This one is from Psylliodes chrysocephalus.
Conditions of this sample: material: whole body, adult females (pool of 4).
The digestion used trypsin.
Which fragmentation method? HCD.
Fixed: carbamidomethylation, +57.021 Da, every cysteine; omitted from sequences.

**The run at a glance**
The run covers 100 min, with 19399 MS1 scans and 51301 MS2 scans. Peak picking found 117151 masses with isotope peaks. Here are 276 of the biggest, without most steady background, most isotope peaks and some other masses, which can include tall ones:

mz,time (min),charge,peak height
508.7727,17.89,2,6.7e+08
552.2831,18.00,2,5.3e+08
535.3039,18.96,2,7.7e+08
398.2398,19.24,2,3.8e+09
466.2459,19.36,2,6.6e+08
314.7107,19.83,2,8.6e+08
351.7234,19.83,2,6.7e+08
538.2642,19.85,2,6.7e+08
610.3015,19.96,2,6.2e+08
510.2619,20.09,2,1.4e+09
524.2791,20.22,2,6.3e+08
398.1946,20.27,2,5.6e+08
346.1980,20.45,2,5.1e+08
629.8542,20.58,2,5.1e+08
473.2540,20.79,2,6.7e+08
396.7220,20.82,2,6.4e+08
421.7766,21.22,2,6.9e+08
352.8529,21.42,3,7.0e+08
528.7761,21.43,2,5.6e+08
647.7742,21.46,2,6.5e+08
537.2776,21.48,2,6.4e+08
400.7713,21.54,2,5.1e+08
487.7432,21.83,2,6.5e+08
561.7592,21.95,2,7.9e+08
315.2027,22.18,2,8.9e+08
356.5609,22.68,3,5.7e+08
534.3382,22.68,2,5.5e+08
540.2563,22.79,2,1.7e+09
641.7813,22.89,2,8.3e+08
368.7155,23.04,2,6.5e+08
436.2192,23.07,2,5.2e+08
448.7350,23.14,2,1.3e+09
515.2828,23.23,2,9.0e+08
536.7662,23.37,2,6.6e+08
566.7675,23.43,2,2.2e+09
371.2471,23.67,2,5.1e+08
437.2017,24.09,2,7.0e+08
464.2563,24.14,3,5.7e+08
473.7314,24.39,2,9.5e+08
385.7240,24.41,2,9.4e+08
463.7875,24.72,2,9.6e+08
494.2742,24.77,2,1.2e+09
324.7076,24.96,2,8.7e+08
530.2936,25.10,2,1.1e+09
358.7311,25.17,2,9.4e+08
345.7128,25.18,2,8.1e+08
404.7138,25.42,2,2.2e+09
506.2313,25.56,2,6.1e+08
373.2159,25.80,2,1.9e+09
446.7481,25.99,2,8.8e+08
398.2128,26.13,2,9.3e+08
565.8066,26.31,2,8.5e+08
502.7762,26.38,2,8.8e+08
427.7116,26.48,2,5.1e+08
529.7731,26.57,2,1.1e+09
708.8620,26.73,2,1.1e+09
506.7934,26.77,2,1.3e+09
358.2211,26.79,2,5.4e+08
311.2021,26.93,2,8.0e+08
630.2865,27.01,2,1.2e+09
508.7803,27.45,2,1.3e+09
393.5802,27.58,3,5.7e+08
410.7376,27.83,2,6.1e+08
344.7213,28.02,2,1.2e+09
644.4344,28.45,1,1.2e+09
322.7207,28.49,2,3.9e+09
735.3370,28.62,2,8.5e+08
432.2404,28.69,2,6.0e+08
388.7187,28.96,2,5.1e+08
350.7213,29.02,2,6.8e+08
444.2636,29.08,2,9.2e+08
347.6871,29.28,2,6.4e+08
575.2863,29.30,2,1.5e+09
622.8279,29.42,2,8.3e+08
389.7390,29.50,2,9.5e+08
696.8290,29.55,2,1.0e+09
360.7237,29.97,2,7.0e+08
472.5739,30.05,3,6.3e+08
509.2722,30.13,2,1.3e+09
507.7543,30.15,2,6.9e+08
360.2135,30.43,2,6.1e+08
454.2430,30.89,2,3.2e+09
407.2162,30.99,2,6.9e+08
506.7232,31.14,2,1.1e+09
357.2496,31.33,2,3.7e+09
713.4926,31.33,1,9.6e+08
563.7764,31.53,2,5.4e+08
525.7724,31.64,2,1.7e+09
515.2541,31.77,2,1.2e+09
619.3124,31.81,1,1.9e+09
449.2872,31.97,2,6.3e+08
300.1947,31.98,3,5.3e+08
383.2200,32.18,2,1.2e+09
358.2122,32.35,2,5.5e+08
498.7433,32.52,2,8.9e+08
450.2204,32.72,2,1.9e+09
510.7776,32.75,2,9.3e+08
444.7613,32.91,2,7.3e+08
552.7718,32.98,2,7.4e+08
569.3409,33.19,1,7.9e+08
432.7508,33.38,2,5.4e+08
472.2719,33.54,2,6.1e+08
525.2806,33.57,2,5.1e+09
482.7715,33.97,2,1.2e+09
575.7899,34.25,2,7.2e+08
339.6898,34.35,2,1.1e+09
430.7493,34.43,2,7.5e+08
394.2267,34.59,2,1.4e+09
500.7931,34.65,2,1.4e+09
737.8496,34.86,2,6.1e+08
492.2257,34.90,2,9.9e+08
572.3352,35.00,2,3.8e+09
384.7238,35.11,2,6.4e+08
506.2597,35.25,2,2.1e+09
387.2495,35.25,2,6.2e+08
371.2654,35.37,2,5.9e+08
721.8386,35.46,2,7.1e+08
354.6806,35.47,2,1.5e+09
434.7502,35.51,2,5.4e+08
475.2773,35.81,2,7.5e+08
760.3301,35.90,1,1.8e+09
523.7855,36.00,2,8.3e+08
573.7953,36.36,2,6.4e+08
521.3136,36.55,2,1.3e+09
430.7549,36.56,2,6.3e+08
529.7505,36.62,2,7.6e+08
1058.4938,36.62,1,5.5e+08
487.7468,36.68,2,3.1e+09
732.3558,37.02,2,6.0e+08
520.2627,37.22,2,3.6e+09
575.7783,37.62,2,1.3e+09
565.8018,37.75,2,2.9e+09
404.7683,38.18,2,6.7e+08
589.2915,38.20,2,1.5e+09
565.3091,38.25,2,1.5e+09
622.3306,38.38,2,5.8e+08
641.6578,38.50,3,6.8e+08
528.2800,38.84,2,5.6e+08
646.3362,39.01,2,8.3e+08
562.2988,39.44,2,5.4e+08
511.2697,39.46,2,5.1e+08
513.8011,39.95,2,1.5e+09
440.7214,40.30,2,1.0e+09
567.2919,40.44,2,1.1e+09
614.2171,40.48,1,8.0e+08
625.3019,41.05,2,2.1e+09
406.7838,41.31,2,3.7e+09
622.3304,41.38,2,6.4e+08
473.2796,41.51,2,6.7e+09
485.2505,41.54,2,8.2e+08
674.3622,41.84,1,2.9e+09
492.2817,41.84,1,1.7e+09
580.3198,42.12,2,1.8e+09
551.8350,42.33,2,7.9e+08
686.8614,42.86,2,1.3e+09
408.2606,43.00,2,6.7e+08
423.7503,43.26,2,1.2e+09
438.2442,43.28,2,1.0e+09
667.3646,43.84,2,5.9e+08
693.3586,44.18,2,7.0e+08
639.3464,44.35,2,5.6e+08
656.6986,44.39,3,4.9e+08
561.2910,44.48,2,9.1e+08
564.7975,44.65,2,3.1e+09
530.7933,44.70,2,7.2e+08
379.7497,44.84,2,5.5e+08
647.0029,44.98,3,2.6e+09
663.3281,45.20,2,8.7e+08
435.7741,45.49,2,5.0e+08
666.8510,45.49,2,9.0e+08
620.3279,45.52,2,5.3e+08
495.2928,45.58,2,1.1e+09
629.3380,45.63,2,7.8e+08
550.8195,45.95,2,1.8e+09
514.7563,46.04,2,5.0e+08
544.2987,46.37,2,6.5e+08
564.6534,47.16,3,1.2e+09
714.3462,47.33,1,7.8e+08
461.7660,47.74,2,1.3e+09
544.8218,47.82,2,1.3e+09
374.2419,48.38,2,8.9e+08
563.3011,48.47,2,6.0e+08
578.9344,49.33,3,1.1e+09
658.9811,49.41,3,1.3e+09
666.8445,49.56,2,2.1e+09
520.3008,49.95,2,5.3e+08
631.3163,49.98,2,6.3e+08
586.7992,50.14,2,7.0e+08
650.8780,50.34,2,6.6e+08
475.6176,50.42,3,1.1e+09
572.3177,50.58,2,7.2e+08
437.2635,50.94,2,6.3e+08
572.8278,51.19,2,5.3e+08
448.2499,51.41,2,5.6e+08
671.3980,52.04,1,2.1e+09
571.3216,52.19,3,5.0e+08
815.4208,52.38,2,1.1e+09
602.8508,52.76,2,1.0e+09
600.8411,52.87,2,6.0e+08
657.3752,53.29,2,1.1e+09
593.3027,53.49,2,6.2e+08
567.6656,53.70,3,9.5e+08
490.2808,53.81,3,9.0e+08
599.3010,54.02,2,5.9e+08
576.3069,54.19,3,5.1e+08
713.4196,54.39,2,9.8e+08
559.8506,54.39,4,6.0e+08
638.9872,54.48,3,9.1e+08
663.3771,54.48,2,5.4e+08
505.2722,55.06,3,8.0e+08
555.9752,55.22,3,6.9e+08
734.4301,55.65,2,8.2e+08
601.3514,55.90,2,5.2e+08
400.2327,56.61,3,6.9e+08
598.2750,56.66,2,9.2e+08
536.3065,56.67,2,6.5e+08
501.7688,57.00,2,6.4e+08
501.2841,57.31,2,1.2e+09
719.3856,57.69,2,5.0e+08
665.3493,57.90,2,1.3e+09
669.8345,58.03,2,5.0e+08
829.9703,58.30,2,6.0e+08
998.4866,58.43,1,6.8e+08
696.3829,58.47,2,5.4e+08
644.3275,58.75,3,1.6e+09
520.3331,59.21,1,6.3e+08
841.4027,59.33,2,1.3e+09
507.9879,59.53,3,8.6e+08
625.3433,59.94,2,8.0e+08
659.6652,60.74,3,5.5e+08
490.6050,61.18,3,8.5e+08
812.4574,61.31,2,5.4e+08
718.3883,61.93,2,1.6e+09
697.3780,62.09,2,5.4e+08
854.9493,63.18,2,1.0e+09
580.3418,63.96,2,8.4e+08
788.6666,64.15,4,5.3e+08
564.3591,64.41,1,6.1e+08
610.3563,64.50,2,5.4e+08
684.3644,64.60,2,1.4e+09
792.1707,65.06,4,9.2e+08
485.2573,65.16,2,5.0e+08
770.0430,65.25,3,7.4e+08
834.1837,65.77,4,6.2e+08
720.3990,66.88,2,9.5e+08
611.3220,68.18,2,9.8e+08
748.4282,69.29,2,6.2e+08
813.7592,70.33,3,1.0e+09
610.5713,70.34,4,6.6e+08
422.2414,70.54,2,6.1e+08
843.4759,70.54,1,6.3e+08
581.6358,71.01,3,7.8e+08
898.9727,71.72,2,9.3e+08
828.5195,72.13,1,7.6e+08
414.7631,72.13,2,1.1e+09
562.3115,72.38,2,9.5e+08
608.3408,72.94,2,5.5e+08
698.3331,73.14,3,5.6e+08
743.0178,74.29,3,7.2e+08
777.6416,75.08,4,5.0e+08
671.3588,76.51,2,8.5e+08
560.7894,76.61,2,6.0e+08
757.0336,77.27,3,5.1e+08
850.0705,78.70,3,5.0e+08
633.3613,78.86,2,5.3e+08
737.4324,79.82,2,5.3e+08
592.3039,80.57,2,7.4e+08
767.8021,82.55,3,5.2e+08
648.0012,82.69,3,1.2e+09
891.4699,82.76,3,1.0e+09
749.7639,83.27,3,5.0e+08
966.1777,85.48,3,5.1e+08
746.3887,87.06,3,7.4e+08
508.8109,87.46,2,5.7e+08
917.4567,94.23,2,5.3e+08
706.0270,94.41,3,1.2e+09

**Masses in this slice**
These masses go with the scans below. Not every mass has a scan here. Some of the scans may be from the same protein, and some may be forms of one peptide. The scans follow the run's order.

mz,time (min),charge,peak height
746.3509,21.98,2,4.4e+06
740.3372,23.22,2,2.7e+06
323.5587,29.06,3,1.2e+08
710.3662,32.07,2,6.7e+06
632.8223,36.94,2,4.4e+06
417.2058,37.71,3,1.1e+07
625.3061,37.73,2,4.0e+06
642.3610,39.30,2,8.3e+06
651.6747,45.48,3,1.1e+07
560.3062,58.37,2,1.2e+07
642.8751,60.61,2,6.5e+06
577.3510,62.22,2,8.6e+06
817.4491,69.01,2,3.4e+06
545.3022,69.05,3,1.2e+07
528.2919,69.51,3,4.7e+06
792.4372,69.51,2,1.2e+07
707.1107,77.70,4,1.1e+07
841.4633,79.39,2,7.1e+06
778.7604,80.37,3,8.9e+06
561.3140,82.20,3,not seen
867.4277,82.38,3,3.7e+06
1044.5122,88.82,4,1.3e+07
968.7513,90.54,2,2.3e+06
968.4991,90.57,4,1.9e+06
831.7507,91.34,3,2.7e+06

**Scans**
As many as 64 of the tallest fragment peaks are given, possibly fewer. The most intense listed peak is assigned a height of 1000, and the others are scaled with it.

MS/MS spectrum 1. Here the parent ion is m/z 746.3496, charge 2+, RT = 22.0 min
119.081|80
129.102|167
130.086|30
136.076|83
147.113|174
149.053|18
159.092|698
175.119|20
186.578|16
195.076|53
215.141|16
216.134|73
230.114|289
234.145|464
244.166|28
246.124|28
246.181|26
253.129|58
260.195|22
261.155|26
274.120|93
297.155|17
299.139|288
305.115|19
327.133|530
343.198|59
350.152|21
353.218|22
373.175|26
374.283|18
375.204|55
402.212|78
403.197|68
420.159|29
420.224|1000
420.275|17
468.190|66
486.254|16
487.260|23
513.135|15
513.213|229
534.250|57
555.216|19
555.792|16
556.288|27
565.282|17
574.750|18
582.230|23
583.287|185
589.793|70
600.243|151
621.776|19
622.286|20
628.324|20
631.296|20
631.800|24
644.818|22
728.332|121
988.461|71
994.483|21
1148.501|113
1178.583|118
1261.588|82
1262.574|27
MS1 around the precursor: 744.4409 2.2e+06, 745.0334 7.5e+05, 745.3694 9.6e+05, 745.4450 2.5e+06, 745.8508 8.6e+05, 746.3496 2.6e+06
Fragment ions:
ion	m/z
b2	230.114
y1	147.113
y1-H2O	129.102
y9	1148.501
y10	1261.588
b3	343.198
y1-NH3	130.086
y2	246.181
y10^2 13C	631.800
y10^2	631.296
y10-H2O^2	622.286
y5	628.324
y9^2	574.750
Peptide matches:
#1 TQLCTCVNHMVK selected as M+1 (0.80)
From: Importin N-terminal domain-containing protein (PSYICH_LOCUS637, A0A9P0G7Q8), if the peptide is right

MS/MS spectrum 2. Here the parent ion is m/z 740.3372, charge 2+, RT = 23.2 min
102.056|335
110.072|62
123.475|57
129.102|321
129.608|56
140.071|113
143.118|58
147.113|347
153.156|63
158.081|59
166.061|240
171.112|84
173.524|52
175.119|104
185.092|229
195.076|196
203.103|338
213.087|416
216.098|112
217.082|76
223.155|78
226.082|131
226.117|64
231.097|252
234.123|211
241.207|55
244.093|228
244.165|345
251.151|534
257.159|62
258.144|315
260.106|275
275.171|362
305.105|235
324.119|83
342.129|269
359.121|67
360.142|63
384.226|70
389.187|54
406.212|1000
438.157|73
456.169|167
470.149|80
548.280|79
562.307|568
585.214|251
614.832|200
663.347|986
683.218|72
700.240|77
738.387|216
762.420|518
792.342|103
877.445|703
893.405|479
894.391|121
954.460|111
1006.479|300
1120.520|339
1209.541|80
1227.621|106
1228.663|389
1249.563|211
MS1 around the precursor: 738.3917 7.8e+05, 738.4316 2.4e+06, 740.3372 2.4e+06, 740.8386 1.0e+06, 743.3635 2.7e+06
Fragment ions:
ion	m/z
y3	406.212
y6	663.347
y8	877.445
y5	562.307
y7	762.420
b2-H2O	213.087
y2	275.171
y1	147.113
y10	1120.520
a2	203.103
a1	102.056
y1-H2O	129.102
y2-NH3	258.144
y9	1006.479
MQ internal	260.106
b3-H2O	342.129
b2	231.097
b5-H2O	585.214
EN internal	244.093
y11	1249.563
b4-H2O	456.169
EN-H2O internal	226.082
EN-CO internal	216.098
b6-H2O	700.240
NED internal	359.121
b3	360.142
y2-H2O	257.159
y3-NH3	389.187
Peptide matches:
#1 ETENEDVTGVMQK (0.99)
From: Importin N-terminal domain-containing protein (PSYICH_LOCUS637, A0A9P0G7Q8)

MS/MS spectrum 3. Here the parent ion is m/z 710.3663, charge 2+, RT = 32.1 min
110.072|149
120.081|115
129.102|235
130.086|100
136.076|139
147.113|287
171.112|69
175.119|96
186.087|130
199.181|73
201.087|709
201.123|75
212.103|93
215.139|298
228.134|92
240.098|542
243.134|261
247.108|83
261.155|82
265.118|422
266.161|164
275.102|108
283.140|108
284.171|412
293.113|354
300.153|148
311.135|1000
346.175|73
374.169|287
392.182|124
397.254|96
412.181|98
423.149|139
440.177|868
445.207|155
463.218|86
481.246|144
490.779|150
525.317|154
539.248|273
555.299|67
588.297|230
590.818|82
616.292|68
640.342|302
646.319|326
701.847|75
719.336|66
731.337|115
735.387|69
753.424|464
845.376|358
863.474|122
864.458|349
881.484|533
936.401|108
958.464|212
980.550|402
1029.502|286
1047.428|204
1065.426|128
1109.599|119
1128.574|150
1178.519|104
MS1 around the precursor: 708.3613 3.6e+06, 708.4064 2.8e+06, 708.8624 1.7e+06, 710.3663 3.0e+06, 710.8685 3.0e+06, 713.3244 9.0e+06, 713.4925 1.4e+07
Fragment ions:
ion	m/z
b3	311.135
b4	440.177
AE internal	201.087
b2	240.098
y7	881.484
y6	753.424
y2	284.171
y8	980.550
y7-NH3	864.458
y5	640.342
y1	147.113
b5	539.248
y1-H2O	129.102
y2-H2O	266.161
y4	525.317
y8^2	490.779
immonium H	110.072
AEV internal	300.153
b4-NH3	423.149
y7-H2O	863.474
y9	1109.599
a3	283.140
y1-NH3	130.086
a4	412.181
y3	397.254
a2	212.103
VQ internal	228.134
y10^2	590.818
parent-NH3^2	701.847
y9^2	555.299
Peptide matches:
#1 (-17.03)-QQAEVQLDQIHK (0.99)
From: Importin N-terminal domain-containing protein (PSYICH_LOCUS637, A0A9P0G7Q8)

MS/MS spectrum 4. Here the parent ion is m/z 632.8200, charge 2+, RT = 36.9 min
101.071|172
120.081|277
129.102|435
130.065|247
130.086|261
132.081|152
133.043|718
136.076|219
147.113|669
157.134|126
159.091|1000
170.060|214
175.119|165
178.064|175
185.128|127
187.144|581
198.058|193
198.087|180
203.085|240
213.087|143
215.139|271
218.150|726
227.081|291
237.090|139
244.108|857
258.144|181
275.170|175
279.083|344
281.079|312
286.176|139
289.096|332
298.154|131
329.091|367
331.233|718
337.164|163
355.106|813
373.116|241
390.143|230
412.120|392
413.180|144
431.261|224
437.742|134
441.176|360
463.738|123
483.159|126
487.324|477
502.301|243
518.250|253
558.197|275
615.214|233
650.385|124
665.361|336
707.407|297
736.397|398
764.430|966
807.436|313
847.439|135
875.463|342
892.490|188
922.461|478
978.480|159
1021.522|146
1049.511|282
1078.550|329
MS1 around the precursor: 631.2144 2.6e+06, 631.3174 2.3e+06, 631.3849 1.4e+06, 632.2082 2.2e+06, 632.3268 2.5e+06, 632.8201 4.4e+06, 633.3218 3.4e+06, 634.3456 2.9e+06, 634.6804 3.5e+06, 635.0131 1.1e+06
Fragment ions:
ion	m/z
immonium W	159.091
b2	244.108
y1	147.113
y9	922.461
y1-H2O	129.102
y7	736.397
y6	665.361
y11	1078.550
y8	807.436
y1-NH3	130.086
y5	502.301
y4	431.261
immonium Y	136.076
y2-NH3	258.144
y2	275.170
immonium Q	101.071
y10	1021.522
Peptide matches:
#1 WGVDAAYAGVQK (0.99)
From: Alanine--glyoxylate aminotransferase (PSYICH_LOCUS15400, A0A9P0DAQ4)

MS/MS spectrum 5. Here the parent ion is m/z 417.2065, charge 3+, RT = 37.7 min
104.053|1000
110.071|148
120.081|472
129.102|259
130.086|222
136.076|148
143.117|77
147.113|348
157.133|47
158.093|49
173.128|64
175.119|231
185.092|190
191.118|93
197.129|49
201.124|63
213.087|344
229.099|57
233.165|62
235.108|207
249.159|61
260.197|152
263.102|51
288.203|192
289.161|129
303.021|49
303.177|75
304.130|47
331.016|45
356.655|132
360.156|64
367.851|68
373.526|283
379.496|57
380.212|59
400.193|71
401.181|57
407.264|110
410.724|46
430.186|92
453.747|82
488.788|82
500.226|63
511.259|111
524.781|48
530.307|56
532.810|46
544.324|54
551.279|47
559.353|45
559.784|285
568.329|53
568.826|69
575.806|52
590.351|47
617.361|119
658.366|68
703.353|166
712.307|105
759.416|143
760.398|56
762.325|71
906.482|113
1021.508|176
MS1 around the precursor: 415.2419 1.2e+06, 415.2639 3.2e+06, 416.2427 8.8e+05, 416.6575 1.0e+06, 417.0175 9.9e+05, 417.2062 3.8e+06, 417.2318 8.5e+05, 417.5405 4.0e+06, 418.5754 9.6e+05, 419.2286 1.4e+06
Fragment ions:
ion	m/z
immonium M	104.053
immonium F	120.081
y1	147.113
PD internal	213.087
y9^2	559.784
y9^3	373.526
y1-H2O	129.102
y1-NH3	130.086
DF-CO internal	235.108
PD-CO internal	185.092
y8	1021.508
y2	260.197
immonium H	110.071
y6	759.416
y7	906.482
y8^2	511.259
y3	407.264
PDFTNH internal	712.307
y7^2	453.747
y5	658.366
PDF internal	360.156
FTNH internal	500.226
y6^2	380.212
b2	229.099
y4	544.324
DF internal	263.102
Peptide matches:
#1 MPDFTNHFIK (0.99)
From: Importin N-terminal domain-containing protein (PSYICH_LOCUS637, A0A9P0G7Q8)

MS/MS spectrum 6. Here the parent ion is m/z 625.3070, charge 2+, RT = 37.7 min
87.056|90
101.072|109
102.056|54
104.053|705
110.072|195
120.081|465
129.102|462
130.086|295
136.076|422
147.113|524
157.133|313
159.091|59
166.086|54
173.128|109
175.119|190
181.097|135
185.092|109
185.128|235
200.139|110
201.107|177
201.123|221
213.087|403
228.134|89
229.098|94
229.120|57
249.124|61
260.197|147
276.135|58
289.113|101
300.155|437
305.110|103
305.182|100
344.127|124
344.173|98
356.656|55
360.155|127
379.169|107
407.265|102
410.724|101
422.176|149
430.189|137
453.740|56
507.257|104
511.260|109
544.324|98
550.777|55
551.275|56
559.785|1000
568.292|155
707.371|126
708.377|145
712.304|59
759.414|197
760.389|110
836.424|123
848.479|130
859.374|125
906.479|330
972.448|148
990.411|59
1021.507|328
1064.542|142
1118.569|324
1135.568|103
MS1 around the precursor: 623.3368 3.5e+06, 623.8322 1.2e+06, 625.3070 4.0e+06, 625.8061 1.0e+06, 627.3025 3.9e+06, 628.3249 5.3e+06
Same neutral mass as scan 5, at another charge and at about the same time. The peaks in common include scan 5's y2, y3, y4, y6, y7, y8, y8^2 and y9^2.
Fragment ions:
ion	m/z
y9^2	559.785
immonium M	104.053
y1	147.113
immonium F	120.081
y1-H2O	129.102
PD internal	213.087
y7	906.479
y8	1021.507
y9	1118.569
y1-NH3	130.086
y6	759.414
immonium H	110.072
a2	201.107
b7^2	422.176
y2	260.197
PDF internal	360.155
b3	344.127
PD-CO internal	185.092
y8^2	511.260
y3	407.265
y4	544.324
b2	229.098
immonium N	87.056
FT internal	249.124
b8	990.411
PDFTNH internal	712.304
y9-NH3^2	551.275
y9-H2O^2	550.777
Peptide matches:
#1 MPDFTNHFIK (0.99)
From: Importin N-terminal domain-containing protein (PSYICH_LOCUS637, A0A9P0G7Q8)
Probable second peptide in the scan: LADLQTVAMSAK [z=2] - b2 185.128, b3 300.155, y3 305.182, y5 507.257, y7 707.371

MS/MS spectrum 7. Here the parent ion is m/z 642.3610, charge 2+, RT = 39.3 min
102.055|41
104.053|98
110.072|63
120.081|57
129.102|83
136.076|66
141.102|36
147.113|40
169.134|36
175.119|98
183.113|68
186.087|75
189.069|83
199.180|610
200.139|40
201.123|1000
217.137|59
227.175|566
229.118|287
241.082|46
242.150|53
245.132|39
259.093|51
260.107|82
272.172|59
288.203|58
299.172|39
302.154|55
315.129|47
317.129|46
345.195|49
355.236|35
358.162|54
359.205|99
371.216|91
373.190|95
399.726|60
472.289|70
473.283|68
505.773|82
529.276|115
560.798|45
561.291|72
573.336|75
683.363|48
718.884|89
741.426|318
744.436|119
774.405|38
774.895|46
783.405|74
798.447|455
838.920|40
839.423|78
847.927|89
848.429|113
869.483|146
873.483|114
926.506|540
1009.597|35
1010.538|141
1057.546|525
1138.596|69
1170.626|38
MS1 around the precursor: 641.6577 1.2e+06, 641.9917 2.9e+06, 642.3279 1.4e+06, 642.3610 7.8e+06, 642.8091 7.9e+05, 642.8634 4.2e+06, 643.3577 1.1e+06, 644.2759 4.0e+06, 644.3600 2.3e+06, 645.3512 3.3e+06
Fragment ions:
ion	m/z
IS internal	201.123
a2	199.180
b2	227.175
y10	926.506
y11	1057.546
y8	798.447
y7	741.426
y9	869.483
y11^2	529.276
y3	359.205
y1	175.119
immonium M	104.053
LMGA internal	373.190
y7^2	371.216
MG internal	189.069
MGA internal	260.107
y5	573.336
GAG internal	186.087
y4	472.289
IS-H2O internal	183.113
y8^2	399.726
y2	272.172
LM-CO internal	217.137
LMG internal	302.154
MGAG internal	317.129
LM internal	245.132
y12	1170.626
Peptide matches:
#1 ILMGAGPATISPR (0.99)
From: Alanine--glyoxylate aminotransferase (PSYICH_LOCUS15400, A0A9P0DAQ4)
Probable second peptide in the scan: DLEEANIQHEGTLANLR [z=3] - b2 229.118, y2 288.203, b3 358.162, y4 473.283, y7 744.436, y8 873.483, y9 1010.538, y10 1138.596

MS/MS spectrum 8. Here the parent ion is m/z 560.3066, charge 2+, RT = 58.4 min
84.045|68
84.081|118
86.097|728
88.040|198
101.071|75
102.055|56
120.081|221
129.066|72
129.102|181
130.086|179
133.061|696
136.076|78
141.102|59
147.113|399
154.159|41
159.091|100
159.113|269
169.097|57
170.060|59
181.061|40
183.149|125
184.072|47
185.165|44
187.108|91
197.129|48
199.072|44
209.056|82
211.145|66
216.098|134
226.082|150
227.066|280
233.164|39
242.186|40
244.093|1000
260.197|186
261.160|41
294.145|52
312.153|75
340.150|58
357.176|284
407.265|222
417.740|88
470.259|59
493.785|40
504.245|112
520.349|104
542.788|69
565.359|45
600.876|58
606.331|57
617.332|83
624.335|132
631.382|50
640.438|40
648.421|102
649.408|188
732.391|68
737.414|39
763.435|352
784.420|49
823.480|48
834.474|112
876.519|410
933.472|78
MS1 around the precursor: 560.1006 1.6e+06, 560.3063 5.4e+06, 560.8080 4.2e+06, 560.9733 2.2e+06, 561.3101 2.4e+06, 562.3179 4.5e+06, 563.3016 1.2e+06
Fragment ions:
ion	m/z
b2	244.093
immonium L/I	86.097
y7	876.519
y1	147.113
y6	763.435
b3	357.176
b2-NH3	227.066
y3	407.265
immonium F	120.081
a1	88.040
y2	260.197
y1-H2O	129.102
y1-NH3	130.086
b2-H2O	226.082
a2	216.098
immonium K-NH3	84.081
DQLF internal	504.245
y4	520.349
immonium Q	101.071
immonium Q-NH3	84.045
LDQL internal	470.259
b3-NH3	340.150
y5-NH3	631.382
LF internal	261.160
y8-H2O^2	493.785
y2-H2O	242.186
LF-CO internal	233.164
Peptide matches:
#1 DQLDQLFIK (0.99)
From: Importin N-terminal domain-containing protein (PSYICH_LOCUS637, A0A9P0G7Q8)

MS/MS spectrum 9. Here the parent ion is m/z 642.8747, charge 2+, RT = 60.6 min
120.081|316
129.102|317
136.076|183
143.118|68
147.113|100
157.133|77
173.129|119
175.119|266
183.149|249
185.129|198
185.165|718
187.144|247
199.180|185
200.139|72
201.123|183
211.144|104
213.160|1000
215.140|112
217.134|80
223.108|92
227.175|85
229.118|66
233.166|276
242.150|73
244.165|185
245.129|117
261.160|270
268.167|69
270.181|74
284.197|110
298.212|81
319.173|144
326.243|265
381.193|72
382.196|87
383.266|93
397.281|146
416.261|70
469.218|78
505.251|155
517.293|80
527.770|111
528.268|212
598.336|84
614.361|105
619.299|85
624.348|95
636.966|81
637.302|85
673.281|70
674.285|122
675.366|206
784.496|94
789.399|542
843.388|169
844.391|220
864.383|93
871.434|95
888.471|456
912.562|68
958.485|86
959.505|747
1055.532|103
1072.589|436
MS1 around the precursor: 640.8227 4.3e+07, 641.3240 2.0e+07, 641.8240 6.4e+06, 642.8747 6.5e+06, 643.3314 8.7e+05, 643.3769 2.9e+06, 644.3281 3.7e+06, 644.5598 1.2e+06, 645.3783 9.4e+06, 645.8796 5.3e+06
Fragment ions:
ion	m/z
b2	213.160
y9	959.505
a2	185.165
y7	789.399
y8	888.471
y10	1072.589
y1	175.119
b3	326.243
IA internal	185.129
LI-CO internal	199.180
y4	505.251
b4	397.281
y3	319.173
IAV internal	284.197
y8-NH3	871.434
LI internal	227.175
LIA internal	298.212
IA-CO internal	157.133
Peptide matches:
#1 VLIAVNGLWGSR (0.99)
From: Alanine--glyoxylate aminotransferase (PSYICH_LOCUS15400, A0A9P0DAQ4)

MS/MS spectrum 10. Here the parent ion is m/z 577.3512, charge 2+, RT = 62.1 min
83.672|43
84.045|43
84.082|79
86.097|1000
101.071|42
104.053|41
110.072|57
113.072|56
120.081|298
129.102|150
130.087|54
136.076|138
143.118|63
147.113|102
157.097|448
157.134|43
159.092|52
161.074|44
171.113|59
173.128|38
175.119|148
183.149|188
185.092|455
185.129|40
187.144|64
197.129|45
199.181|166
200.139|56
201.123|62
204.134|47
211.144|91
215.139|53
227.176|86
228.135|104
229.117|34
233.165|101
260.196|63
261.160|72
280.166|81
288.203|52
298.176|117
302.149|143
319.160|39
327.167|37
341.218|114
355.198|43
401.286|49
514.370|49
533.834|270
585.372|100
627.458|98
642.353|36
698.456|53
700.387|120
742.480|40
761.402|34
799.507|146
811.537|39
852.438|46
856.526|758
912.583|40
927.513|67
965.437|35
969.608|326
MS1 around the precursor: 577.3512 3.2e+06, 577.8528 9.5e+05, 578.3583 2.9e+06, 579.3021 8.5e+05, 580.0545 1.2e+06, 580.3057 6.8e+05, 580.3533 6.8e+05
Fragment ions:
ion	m/z
immonium L/I	86.097
y8	856.526
b2	185.092
a2	157.097
y9	969.608
y10^2	533.834
PL-CO internal	183.149
LL-CO internal	199.181
y1	175.119
y7	799.507
b3	298.176
LGG internal	228.135
y5	627.458
PL internal	211.144
LL internal	227.176
b3-H2O	280.166
LG-CO internal	143.118
DL-CO internal	201.123
LG internal	171.113
y2	288.203
y3	401.286
y4	514.370
b4	355.198
y6	742.480
DL internal	229.117
Peptide matches:
#1 SPLGGDLLILR (0.99)
From: Actin-like protein 6A (PSYICH_LOCUS15321, A0A9P0GMV0)

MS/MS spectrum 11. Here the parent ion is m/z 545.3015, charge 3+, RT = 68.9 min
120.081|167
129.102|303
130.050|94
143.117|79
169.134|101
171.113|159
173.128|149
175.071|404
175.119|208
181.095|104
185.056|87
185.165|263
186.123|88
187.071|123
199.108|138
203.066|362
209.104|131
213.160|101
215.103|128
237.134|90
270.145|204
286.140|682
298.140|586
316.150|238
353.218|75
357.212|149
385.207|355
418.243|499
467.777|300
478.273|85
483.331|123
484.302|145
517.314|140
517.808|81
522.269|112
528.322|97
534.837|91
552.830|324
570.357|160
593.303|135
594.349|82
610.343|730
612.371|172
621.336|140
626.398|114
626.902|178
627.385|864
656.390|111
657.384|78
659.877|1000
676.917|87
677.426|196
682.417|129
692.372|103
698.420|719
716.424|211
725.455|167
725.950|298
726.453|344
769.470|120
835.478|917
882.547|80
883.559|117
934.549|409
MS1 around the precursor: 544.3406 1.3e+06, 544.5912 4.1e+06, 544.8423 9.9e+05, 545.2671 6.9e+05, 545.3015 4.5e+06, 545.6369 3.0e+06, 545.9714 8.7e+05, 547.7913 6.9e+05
Fragment ions:
ion	m/z
y12^2	659.877
y7	835.478
y5	627.385
y11^2	610.343
y6	698.420
VDA internal	286.140
b3-H2O	298.140
y7^2	418.243
y8	934.549
a2	175.071
b2	203.066
VDAV internal	385.207
y10^2	552.830
y8^2	467.777
IV-CO internal	185.165
b3	316.150
y13^2	716.424
y1	175.119
AV internal	171.113
y9^2	517.314
HA internal	209.104
VD internal	215.103
DA internal	187.071
IV internal	213.160
VH internal	237.134
b2-H2O	185.056
AV-CO internal	143.117
Peptide matches:
#1 DSIVDAVVHAPELIR (0.99)
From: Importin N-terminal domain-containing protein (PSYICH_LOCUS637, A0A9P0G7Q8)

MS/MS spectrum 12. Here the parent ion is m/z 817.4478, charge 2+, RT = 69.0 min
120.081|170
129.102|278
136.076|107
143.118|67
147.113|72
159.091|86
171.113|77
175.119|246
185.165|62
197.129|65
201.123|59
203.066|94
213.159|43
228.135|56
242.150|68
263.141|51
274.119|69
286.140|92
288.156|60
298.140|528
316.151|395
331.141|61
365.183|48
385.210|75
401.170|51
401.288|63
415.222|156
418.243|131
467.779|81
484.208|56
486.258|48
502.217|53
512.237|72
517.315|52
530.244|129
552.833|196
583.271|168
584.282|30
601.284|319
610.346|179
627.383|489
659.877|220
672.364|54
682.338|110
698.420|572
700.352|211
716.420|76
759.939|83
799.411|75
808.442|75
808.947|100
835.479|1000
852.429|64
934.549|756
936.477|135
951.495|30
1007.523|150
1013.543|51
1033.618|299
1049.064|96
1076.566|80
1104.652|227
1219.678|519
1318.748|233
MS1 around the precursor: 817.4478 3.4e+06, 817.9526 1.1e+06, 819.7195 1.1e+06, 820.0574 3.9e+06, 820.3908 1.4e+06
Same neutral mass as scan 11, in a different charge state and at about the same time. Recurring here: that scan's y7^2, y8, y8^2, y9^2, y10^2, y11^2, y12^2 and y13^2.
Fragment ions:
ion	m/z
y7	835.479
y8	934.549
y6	698.420
b3-H2O	298.140
y11	1219.678
y5	627.383
b3	316.151
b6	601.284
y9	1033.618
y1	175.119
y12	1318.748
y10	1104.652
y12^2	659.877
b7	700.352
y10^2	552.833
y11^2	610.346
b6-H2O	583.271
b4	415.222
b10	1007.523
b9	936.477
y7^2	418.243
b5	530.244
b7-H2O	682.338
parent-H2O^2 13C	808.947
b2	203.066
VDA internal	286.140
y14^2	759.939
y8^2	467.779
AV internal	171.113
y13^2	716.420
VDAV internal	385.210
parent-H2O^2	808.442
b5-H2O	512.237
AV-CO internal	143.118
y3	401.288
IV-CO internal	185.165
a3	288.156
SI internal	201.123
y9^2	517.315
IV internal	213.159
Peptide matches:
#1 DSIVDAVVHAPELIR (0.99)
From: Importin N-terminal domain-containing protein (PSYICH_LOCUS637, A0A9P0G7Q8)

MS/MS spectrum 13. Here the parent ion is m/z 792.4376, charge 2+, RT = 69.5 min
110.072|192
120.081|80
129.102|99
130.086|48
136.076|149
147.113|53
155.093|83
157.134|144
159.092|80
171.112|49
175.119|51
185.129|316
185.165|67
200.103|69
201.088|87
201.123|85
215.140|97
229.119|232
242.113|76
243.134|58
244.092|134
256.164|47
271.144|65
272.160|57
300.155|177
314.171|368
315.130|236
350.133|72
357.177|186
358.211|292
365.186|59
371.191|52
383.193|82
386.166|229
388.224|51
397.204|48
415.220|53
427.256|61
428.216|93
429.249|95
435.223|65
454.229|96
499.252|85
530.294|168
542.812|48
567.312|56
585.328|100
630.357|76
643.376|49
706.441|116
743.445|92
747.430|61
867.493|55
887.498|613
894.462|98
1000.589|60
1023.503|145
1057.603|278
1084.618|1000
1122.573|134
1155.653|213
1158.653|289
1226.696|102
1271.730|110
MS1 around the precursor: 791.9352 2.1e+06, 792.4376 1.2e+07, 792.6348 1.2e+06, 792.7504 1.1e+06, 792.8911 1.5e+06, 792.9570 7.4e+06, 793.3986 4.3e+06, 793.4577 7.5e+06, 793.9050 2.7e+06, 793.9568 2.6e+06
Fragment ions:
ion	m/z
y10	1084.618
ELA internal	314.171
DQA internal	315.130
b2	229.119
DQAA internal	386.166
y11	1155.653
b3	357.177
y12	1226.696
b4	428.216
y7	743.445
a2	201.123
b5	499.252
y6	630.357
IELA internal	427.256
y1	175.119
y4	388.224
y10^2	542.812
LAA internal	256.164
Peptide matches:
#1 IDQAAPMLIELAAAR selected as M+1 (0.99)
From: Importin N-terminal domain-containing protein (PSYICH_LOCUS637, A0A9P0G7Q8)

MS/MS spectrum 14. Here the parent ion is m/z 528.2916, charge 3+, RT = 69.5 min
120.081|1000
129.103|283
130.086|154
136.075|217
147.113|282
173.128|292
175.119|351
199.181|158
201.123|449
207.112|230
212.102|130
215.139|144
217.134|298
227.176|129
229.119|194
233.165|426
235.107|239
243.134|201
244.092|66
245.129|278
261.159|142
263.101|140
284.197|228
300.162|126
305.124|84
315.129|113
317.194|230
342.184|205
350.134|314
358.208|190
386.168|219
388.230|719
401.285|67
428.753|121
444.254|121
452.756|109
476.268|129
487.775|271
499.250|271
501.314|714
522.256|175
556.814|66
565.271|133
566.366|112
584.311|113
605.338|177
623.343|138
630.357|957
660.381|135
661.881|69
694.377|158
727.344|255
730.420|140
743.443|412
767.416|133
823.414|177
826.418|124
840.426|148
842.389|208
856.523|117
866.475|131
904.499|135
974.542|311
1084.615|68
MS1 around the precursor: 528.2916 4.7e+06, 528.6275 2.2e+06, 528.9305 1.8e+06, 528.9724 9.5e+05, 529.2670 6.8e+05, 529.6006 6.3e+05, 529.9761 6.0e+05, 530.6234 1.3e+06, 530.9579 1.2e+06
Fragment ions:
ion	m/z
y6	630.357
y4	388.230
y5	501.314
a2	201.123
y7	743.443
y1	175.119
b5	499.250
b7	727.344
y3	317.194
DQAA internal	386.168
PML internal	342.184
b2	229.119
y12-NH3^2	605.338
b8	840.426
y8	856.523
DQA internal	315.129
PMLIE internal	584.311
y10	1084.615
Peptide matches:
#1 IDQAAPMLIELAAAR (0.99)
From: Importin N-terminal domain-containing protein (PSYICH_LOCUS637, A0A9P0G7Q8)

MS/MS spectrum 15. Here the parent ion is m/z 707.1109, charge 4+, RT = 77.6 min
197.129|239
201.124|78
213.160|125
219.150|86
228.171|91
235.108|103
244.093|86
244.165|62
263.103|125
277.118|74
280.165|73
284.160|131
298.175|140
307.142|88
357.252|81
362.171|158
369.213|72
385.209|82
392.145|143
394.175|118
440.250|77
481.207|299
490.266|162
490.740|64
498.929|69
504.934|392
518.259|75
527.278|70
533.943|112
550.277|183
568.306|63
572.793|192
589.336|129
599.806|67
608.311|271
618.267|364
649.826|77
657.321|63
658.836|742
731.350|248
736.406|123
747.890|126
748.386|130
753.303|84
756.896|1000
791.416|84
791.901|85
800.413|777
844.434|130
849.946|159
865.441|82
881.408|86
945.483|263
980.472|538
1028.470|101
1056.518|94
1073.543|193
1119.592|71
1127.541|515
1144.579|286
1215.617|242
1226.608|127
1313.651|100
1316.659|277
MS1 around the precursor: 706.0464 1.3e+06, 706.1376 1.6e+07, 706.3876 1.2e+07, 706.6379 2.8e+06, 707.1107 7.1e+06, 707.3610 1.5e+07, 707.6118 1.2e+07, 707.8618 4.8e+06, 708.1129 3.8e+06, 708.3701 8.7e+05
Fragment ions:
ion	m/z
y14^2	756.896
y15^2	800.413
y12^2	658.836
b8	980.472
b9	1127.541
y14^3	504.934
y5	618.267
y4	481.207
y10	1144.579
y12	1316.659
y11^2	608.311
y8	945.483
y6	731.350
y11	1215.617
PV internal	197.129
y9	1073.543
y10^2	572.793
b4	490.266
y16^2	849.946
FDV internal	362.171
FED internal	392.145
PVT internal	298.175
VSP internal	284.160
y7	844.434
y14-NH3^2	748.386
b5	589.336
b10	1226.608
y14-H2O^2	747.890
FD internal	263.103
b6	736.406
y3	394.175
y15^3	533.943
FD-CO internal	235.108
b11	1313.651
y9-NH3	1056.518
b2	228.171
y2	307.142
y15-NH3^2	791.901
SPVT internal	385.209
b7	865.441
VT internal	201.124
y12-H2O^2	649.826
PVTAA internal	440.250
FE internal	277.118
PVT-H2O internal	280.165
PVTA internal	369.213
b8^2	490.740
b11^2	657.321
PVTAAQ internal	568.306
Peptide matches:
#1 VKFDVFEDFVSPVTAAQTLLHSSCK (0.99)
From: Importin N-terminal domain-containing protein (PSYICH_LOCUS637, A0A9P0G7Q8)

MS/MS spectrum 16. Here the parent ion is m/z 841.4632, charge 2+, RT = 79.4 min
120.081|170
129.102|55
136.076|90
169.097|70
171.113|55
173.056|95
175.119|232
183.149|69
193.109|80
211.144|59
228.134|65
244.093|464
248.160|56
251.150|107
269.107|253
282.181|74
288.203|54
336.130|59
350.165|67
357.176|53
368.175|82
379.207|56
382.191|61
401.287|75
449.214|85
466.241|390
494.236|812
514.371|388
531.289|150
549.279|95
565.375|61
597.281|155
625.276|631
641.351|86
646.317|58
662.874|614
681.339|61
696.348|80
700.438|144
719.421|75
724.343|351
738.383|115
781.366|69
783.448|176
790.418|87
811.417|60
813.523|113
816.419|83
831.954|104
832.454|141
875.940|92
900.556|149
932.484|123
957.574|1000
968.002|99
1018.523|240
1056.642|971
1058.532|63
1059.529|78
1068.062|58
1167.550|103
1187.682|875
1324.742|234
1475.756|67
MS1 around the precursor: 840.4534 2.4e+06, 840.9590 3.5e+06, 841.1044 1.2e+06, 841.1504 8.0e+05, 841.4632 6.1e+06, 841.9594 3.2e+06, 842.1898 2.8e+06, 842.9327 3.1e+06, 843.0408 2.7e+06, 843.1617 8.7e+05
Fragment ions:
ion	m/z
y9	957.574
y10	1056.642
y11	1187.682
b5	494.236
b6	625.276
y12^2	662.874
b3	244.093
a5	466.241
y4	514.371
b7	724.343
HM internal	269.107
y12	1324.742
y1	175.119
y15^2	783.448
a6	597.281
y8	900.556
y6	700.438
parent-NH3^2	832.454
y7	813.523
LH internal	251.150
parent-H2O^2	831.954
b12	1167.550
b2	173.056
HMV internal	368.175
a7	696.348
y13^2	719.421
y3	401.287
b8	781.366
LHM internal	382.191
GALH internal	379.207
y2	288.203
b4	357.176
Peptide matches:
#1 DGALHMVGSLADILLR selected as M+1 (0.99)
From: Importin N-terminal domain-containing protein (PSYICH_LOCUS637, A0A9P0G7Q8)

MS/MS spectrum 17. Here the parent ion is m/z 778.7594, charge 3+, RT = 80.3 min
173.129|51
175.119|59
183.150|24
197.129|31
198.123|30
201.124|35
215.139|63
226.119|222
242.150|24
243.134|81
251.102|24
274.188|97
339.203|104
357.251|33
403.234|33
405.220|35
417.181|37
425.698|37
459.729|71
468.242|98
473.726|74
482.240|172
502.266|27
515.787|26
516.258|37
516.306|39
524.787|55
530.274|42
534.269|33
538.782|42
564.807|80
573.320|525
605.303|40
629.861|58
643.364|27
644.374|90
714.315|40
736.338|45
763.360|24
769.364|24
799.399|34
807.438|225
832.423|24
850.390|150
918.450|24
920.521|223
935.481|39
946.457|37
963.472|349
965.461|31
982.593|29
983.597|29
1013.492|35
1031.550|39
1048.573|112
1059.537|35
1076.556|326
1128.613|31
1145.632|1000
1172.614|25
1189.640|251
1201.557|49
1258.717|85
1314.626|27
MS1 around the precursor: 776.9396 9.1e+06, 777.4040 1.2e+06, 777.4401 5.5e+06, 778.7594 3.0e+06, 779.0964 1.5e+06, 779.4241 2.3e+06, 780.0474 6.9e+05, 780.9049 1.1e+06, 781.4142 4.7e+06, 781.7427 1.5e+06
Fragment ions:
ion	m/z
y9	1145.632
y9^2	573.320
b9	963.472
b10	1076.556
b11	1189.640
y6	807.438
y7	920.521
PQ internal	226.119
b9^2	482.240
b8	850.390
y8	1048.573
LPQ internal	339.203
y2	274.188
y5	644.374
y10	1258.717
LE internal	243.134
y9-NH3^2	564.807
b9-NH3^2	473.726
LE-CO internal	215.139
y1	175.119
y10^2	629.861
b10^2	538.782
b10-NH3^2	530.274
b6	605.303
a9	935.481
y8-NH3	1031.550
b8-NH3^2	417.181
b5-H2O	516.258
b8^2	425.698
b4	405.220
b10-NH3	1059.537
y3	403.234
b5	534.269
y9-NH3	1128.613
PQ-CO internal	198.123
PQLY internal	502.266
y8-H2O^2	515.787
b11-NH3	1172.614
QL internal	242.150
Peptide matches:
#1 GPLHEAMNLLLPQLYQLEVR (0.99)
From: Importin N-terminal domain-containing protein (PSYICH_LOCUS637, A0A9P0G7Q8)

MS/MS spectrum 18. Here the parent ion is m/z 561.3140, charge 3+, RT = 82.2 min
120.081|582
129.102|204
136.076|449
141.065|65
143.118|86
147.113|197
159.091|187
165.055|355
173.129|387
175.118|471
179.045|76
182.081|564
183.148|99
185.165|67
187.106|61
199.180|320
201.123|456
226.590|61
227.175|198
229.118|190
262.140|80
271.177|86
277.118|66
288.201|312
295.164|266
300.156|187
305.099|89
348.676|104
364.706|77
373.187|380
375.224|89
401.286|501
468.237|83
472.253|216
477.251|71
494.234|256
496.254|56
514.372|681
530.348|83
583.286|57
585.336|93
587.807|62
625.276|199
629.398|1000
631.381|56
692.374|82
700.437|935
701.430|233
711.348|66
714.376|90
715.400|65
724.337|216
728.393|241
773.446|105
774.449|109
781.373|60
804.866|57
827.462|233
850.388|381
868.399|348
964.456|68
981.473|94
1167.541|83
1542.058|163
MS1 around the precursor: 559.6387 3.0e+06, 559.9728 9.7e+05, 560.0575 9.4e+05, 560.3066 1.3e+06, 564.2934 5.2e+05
Fragment ions:
ion	m/z
y5	629.398
y6	700.437
y4	514.372
y3	401.286
y1	175.118
SL internal	201.123
SL-CO internal	173.129
b9-H2O	850.388
b9	868.399
IL-CO internal	199.180
y2	288.201
b5	494.234
b7	724.337
b6	625.276
IL internal	227.175
DI internal	229.118
LAD internal	300.156
y15-H2O^2	774.449
b10	981.473
y11-H2O^2	585.336
y2-NH3	271.177
b12	1167.541
b8	781.373
Peptide matches:
#1 DGALHMVGSLADILLR selected as M+1 (0.90)
From: Importin N-terminal domain-containing protein (PSYICH_LOCUS637, A0A9P0G7Q8)

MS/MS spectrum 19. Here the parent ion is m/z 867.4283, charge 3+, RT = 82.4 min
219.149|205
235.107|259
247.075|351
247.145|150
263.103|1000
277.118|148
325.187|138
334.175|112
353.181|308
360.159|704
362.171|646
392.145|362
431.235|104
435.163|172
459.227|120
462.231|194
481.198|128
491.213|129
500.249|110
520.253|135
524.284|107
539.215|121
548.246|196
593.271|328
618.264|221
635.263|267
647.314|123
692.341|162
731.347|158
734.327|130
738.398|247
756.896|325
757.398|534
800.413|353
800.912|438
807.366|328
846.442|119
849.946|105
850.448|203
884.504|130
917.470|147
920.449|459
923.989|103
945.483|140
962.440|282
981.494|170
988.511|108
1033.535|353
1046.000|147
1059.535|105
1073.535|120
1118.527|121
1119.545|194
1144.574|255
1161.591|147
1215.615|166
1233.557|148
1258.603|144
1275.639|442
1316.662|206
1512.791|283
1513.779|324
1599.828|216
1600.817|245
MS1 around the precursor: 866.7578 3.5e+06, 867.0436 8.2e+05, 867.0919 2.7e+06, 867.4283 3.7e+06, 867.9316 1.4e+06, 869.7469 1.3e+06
Fragment ions:
ion	m/z
b2	263.103
b3	362.171
y14^2 13C	757.398
y15^2 13C	800.912
FED internal	392.145
y15^2	800.413
y14^2	756.896
y14	1512.791
a2	235.107
y10	1144.574
y5	618.264
y15	1599.828
y12	1316.662
y16^2 13C	850.448
y11	1215.615
y6	731.347
y8	945.483
DVFE internal	491.213
y4	481.198
FEDF internal	539.215
y9	1073.535
a3	334.175
b19^2	1059.535
y16^2	849.946
Peptide matches:
#1 FDVFEDFVSPVTAAQTLLHSSCK selected as M+2 (0.99)
From: Importin N-terminal domain-containing protein (PSYICH_LOCUS637, A0A9P0G7Q8)

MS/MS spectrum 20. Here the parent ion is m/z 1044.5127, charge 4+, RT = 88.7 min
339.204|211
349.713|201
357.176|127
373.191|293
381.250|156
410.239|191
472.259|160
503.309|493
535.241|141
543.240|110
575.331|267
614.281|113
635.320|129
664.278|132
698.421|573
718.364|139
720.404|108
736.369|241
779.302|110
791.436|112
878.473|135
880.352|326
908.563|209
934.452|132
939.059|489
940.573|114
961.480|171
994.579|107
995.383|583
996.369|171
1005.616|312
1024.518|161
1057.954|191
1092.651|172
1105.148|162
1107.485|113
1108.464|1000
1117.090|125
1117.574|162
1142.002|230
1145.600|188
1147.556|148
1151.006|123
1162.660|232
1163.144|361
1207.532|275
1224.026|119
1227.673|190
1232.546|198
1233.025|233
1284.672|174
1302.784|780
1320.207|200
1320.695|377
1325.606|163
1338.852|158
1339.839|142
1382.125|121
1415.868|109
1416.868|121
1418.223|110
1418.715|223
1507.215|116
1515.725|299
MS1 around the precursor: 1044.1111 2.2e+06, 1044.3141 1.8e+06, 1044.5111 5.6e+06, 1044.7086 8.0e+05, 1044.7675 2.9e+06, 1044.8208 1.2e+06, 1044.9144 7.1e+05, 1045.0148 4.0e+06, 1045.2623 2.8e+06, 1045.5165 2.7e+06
Fragment ions:
ion	m/z
y10	1108.464
y9	995.383
y8	880.352
y27^2	1515.725
b3	373.191
y11	1207.532
b6	736.369
PQL internal	339.204
PQLA internal	410.239
b10	1145.600
b8	961.480
y23^2	1325.606
b4	472.259
PIAV internal	381.250
y5	535.241
b6-H2O	718.364
y6	664.278
b5	635.320
y27-NH3^2	1507.215
y7	779.302
Peptide matches:
#1 LVCVYTPQLAPIAVEICQHLATTFNQVLDTDEGSDEK (0.90)
From: Importin N-terminal domain-containing protein (PSYICH_LOCUS637, A0A9P0G7Q8)

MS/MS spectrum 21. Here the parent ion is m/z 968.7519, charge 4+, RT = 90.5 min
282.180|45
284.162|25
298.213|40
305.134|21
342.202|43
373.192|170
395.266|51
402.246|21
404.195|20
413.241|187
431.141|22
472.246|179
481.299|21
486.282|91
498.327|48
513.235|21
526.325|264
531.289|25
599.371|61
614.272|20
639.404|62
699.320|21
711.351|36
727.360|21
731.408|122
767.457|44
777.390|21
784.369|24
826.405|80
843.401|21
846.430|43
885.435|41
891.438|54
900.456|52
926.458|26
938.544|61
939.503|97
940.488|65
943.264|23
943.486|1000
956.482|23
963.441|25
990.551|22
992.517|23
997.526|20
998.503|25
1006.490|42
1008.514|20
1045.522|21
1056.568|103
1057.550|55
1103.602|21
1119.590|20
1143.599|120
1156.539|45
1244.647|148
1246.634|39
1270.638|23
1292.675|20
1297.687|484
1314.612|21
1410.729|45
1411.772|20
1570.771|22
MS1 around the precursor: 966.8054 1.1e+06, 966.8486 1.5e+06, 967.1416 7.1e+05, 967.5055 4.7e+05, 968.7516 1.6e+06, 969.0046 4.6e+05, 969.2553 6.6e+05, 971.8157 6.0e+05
Fragment ions:
ion	m/z
y8	943.486
y8^2	472.246
b3	373.192
y11	1244.647
y6	731.408
y10	1143.599
y9	1056.568
b8	939.503
b4	486.282
b7	826.405
b10	1156.539
y7	846.430
LAL internal	298.213
y8-NH3	926.458
y4	531.289
y3	402.246
y24-H2O^2	1292.675
Peptide matches:
#1 LVCLPNEIGCLTSLQTLALSENSLTSLPDSLENLR selected as M+1 (0.85)
From: Leucine-rich repeat protein soc-2 homolog (PSYICH_LOCUS10366, A0A9P0CUY7)

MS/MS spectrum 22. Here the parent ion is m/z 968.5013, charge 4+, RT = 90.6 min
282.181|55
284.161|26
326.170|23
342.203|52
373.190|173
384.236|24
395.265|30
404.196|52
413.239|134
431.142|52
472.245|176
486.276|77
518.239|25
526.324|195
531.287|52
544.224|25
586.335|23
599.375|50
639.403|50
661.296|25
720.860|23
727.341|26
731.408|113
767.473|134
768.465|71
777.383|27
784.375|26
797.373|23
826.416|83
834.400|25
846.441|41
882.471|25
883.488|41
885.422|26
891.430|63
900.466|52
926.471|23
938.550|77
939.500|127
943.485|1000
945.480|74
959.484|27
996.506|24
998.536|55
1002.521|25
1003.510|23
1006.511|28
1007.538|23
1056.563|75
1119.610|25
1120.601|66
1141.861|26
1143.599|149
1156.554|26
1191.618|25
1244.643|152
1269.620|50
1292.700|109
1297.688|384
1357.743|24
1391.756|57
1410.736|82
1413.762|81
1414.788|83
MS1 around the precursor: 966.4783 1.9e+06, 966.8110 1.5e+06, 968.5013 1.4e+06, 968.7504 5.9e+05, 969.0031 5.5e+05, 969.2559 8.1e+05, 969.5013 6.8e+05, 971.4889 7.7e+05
Fragment ions:
ion	m/z
y8	943.485
y8^2	472.245
b3	373.190
y11	1244.643
y10	1143.599
b8	939.500
y6	731.408
y24-H2O^2	1292.700
b7	826.416
b4	486.276
y9	1056.563
y4	531.287
b11	1269.620
y7	846.441
b10	1156.554
y3-H2O	384.236
b9	996.506
y12	1357.743
LPD internal	326.170
y8-NH3	926.471
Peptide matches:
#1 LVCLPNEIGCLTSLQTLALSENSLTSLPDSLENLR (0.90)
From: Leucine-rich repeat protein soc-2 homolog (PSYICH_LOCUS10366, A0A9P0CUY7)

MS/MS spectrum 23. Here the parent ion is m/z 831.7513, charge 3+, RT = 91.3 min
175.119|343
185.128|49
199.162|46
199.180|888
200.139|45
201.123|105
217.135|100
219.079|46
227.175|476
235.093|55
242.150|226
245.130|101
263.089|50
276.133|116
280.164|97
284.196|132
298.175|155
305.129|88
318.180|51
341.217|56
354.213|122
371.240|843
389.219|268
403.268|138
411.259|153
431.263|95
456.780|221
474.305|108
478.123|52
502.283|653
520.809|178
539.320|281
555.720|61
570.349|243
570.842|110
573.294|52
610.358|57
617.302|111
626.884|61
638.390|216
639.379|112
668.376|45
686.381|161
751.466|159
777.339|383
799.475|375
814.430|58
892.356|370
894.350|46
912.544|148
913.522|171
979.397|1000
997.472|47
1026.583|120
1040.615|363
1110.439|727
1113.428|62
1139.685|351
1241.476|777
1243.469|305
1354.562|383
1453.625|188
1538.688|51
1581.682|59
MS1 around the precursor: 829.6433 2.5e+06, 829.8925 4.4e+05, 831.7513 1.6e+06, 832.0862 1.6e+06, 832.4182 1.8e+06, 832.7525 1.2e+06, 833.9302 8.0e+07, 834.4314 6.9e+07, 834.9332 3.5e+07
Fragment ions:
ion	m/z
y8	979.397
a2	199.180
y3	371.240
y10	1241.476
y9	1110.439
y4	502.283
b2	227.175
y6	777.339
y11	1354.562
b8	799.475
y7	892.356
b10	1040.615
b11	1139.685
y1	175.119
PSLLQ internal	539.320
IGFA internal	389.219
LQ internal	242.150
PSLLQV internal	638.390
y12	1453.625
b7	686.381
PSL internal	298.175
PSLL internal	411.259
b9	912.544
a4	403.268
b3	284.196
y3-NH3	354.213
GFA internal	276.133
y5	617.302
SL internal	201.123
IM internal	245.130
IM-CO internal	217.135
PSL-H2O internal	280.164
b4	431.263
y9^2	555.720
y13	1581.682
LQV internal	341.217
MM-CO internal	235.093
SDCD internal	478.123
IGF internal	318.180
MM internal	263.089
MS internal	219.079
b7-H2O	668.376
Peptide matches:
#1 IIGFAPSLLQVIMMSDCDMPVR (0.99)
From: Importin N-terminal domain-containing protein (PSYICH_LOCUS637, A0A9P0G7Q8)

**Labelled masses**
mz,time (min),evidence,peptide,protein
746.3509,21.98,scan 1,TQLCTCVNHMVK selected as M+1 (uncertain),"Importin N-terminal domain-containing protein (A0A9P0G7Q8), if the peptide is right"
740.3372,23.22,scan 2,ETENEDVTGVMQK,Importin N-terminal domain-containing protein (A0A9P0G7Q8)
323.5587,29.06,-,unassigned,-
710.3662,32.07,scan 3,(-17.03)-QQAEVQLDQIHK,Importin N-terminal domain-containing protein (A0A9P0G7Q8)
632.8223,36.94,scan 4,WGVDAAYAGVQK,Alanine--glyoxylate aminotransferase (A0A9P0DAQ4)
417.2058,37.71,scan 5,MPDFTNHFIK,Importin N-terminal domain-containing protein (A0A9P0G7Q8)
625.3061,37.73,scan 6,MPDFTNHFIK,Importin N-terminal domain-containing protein (A0A9P0G7Q8)
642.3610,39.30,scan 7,ILMGAGPATISPR,Alanine--glyoxylate aminotransferase (A0A9P0DAQ4)
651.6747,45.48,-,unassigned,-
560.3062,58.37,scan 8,DQLDQLFIK,Importin N-terminal domain-containing protein (A0A9P0G7Q8)
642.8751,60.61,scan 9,VLIAVNGLWGSR,Alanine--glyoxylate aminotransferase (A0A9P0DAQ4)
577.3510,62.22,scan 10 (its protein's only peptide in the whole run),SPLGGDLLILR,Actin-like protein 6A (A0A9P0GMV0) (rests on one peptide)
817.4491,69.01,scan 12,DSIVDAVVHAPELIR,Importin N-terminal domain-containing protein (A0A9P0G7Q8)
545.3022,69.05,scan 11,DSIVDAVVHAPELIR,Importin N-terminal domain-containing protein (A0A9P0G7Q8)
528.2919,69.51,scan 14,IDQAAPMLIELAAAR,Importin N-terminal domain-containing protein (A0A9P0G7Q8)
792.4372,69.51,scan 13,IDQAAPMLIELAAAR selected as M+1,Importin N-terminal domain-containing protein (A0A9P0G7Q8)
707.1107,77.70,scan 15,VKFDVFEDFVSPVTAAQTLLHSSCK,Importin N-terminal domain-containing protein (A0A9P0G7Q8)
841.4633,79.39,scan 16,DGALHMVGSLADILLR selected as M+1,Importin N-terminal domain-containing protein (A0A9P0G7Q8)
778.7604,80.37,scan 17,GPLHEAMNLLLPQLYQLEVR,Importin N-terminal domain-containing protein (A0A9P0G7Q8)
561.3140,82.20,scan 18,DGALHMVGSLADILLR selected as M+1,Importin N-terminal domain-containing protein (A0A9P0G7Q8)
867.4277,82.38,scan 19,FDVFEDFVSPVTAAQTLLHSSCK selected as M+2,Importin N-terminal domain-containing protein (A0A9P0G7Q8)
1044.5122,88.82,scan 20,LVCVYTPQLAPIAVEICQHLATTFNQVLDTDEGSDEK,Importin N-terminal domain-containing protein (A0A9P0G7Q8)
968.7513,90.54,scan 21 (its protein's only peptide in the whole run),LVCLPNEIGCLTSLQTLALSENSLTSLPDSLENLR selected as M+1,Leucine-rich repeat protein soc-2 homolog (A0A9P0CUY7) (rests on one peptide)
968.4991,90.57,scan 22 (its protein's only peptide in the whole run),LVCLPNEIGCLTSLQTLALSENSLTSLPDSLENLR,Leucine-rich repeat protein soc-2 homolog (A0A9P0CUY7) (rests on one peptide)
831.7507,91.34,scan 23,IIGFAPSLLQVIMMSDCDMPVR,Importin N-terminal domain-containing protein (A0A9P0G7Q8)

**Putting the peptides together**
- Scans 2, 3, 5, 6, 8, 11, 12, 13, 14, 15, 16, 17, 18, 19, 20 and 23: 12 peptides of Importin N-terminal domain-containing protein (PSYICH_LOCUS637, A0A9P0G7Q8). These scans cover residues 20-53, 93-107, 168-187, 378-402, 430-445, 451-459, 552-601, 750-764 and 800-809 of its 1043 residues. Scan 1 may belong here too.
- Scans 4, 7 and 9: 3 peptides of Alanine--glyoxylate aminotransferase (PSYICH_LOCUS15400, A0A9P0DAQ4). These scans cover residues 19-31, 95-106 and 193-204 of its 388 residues.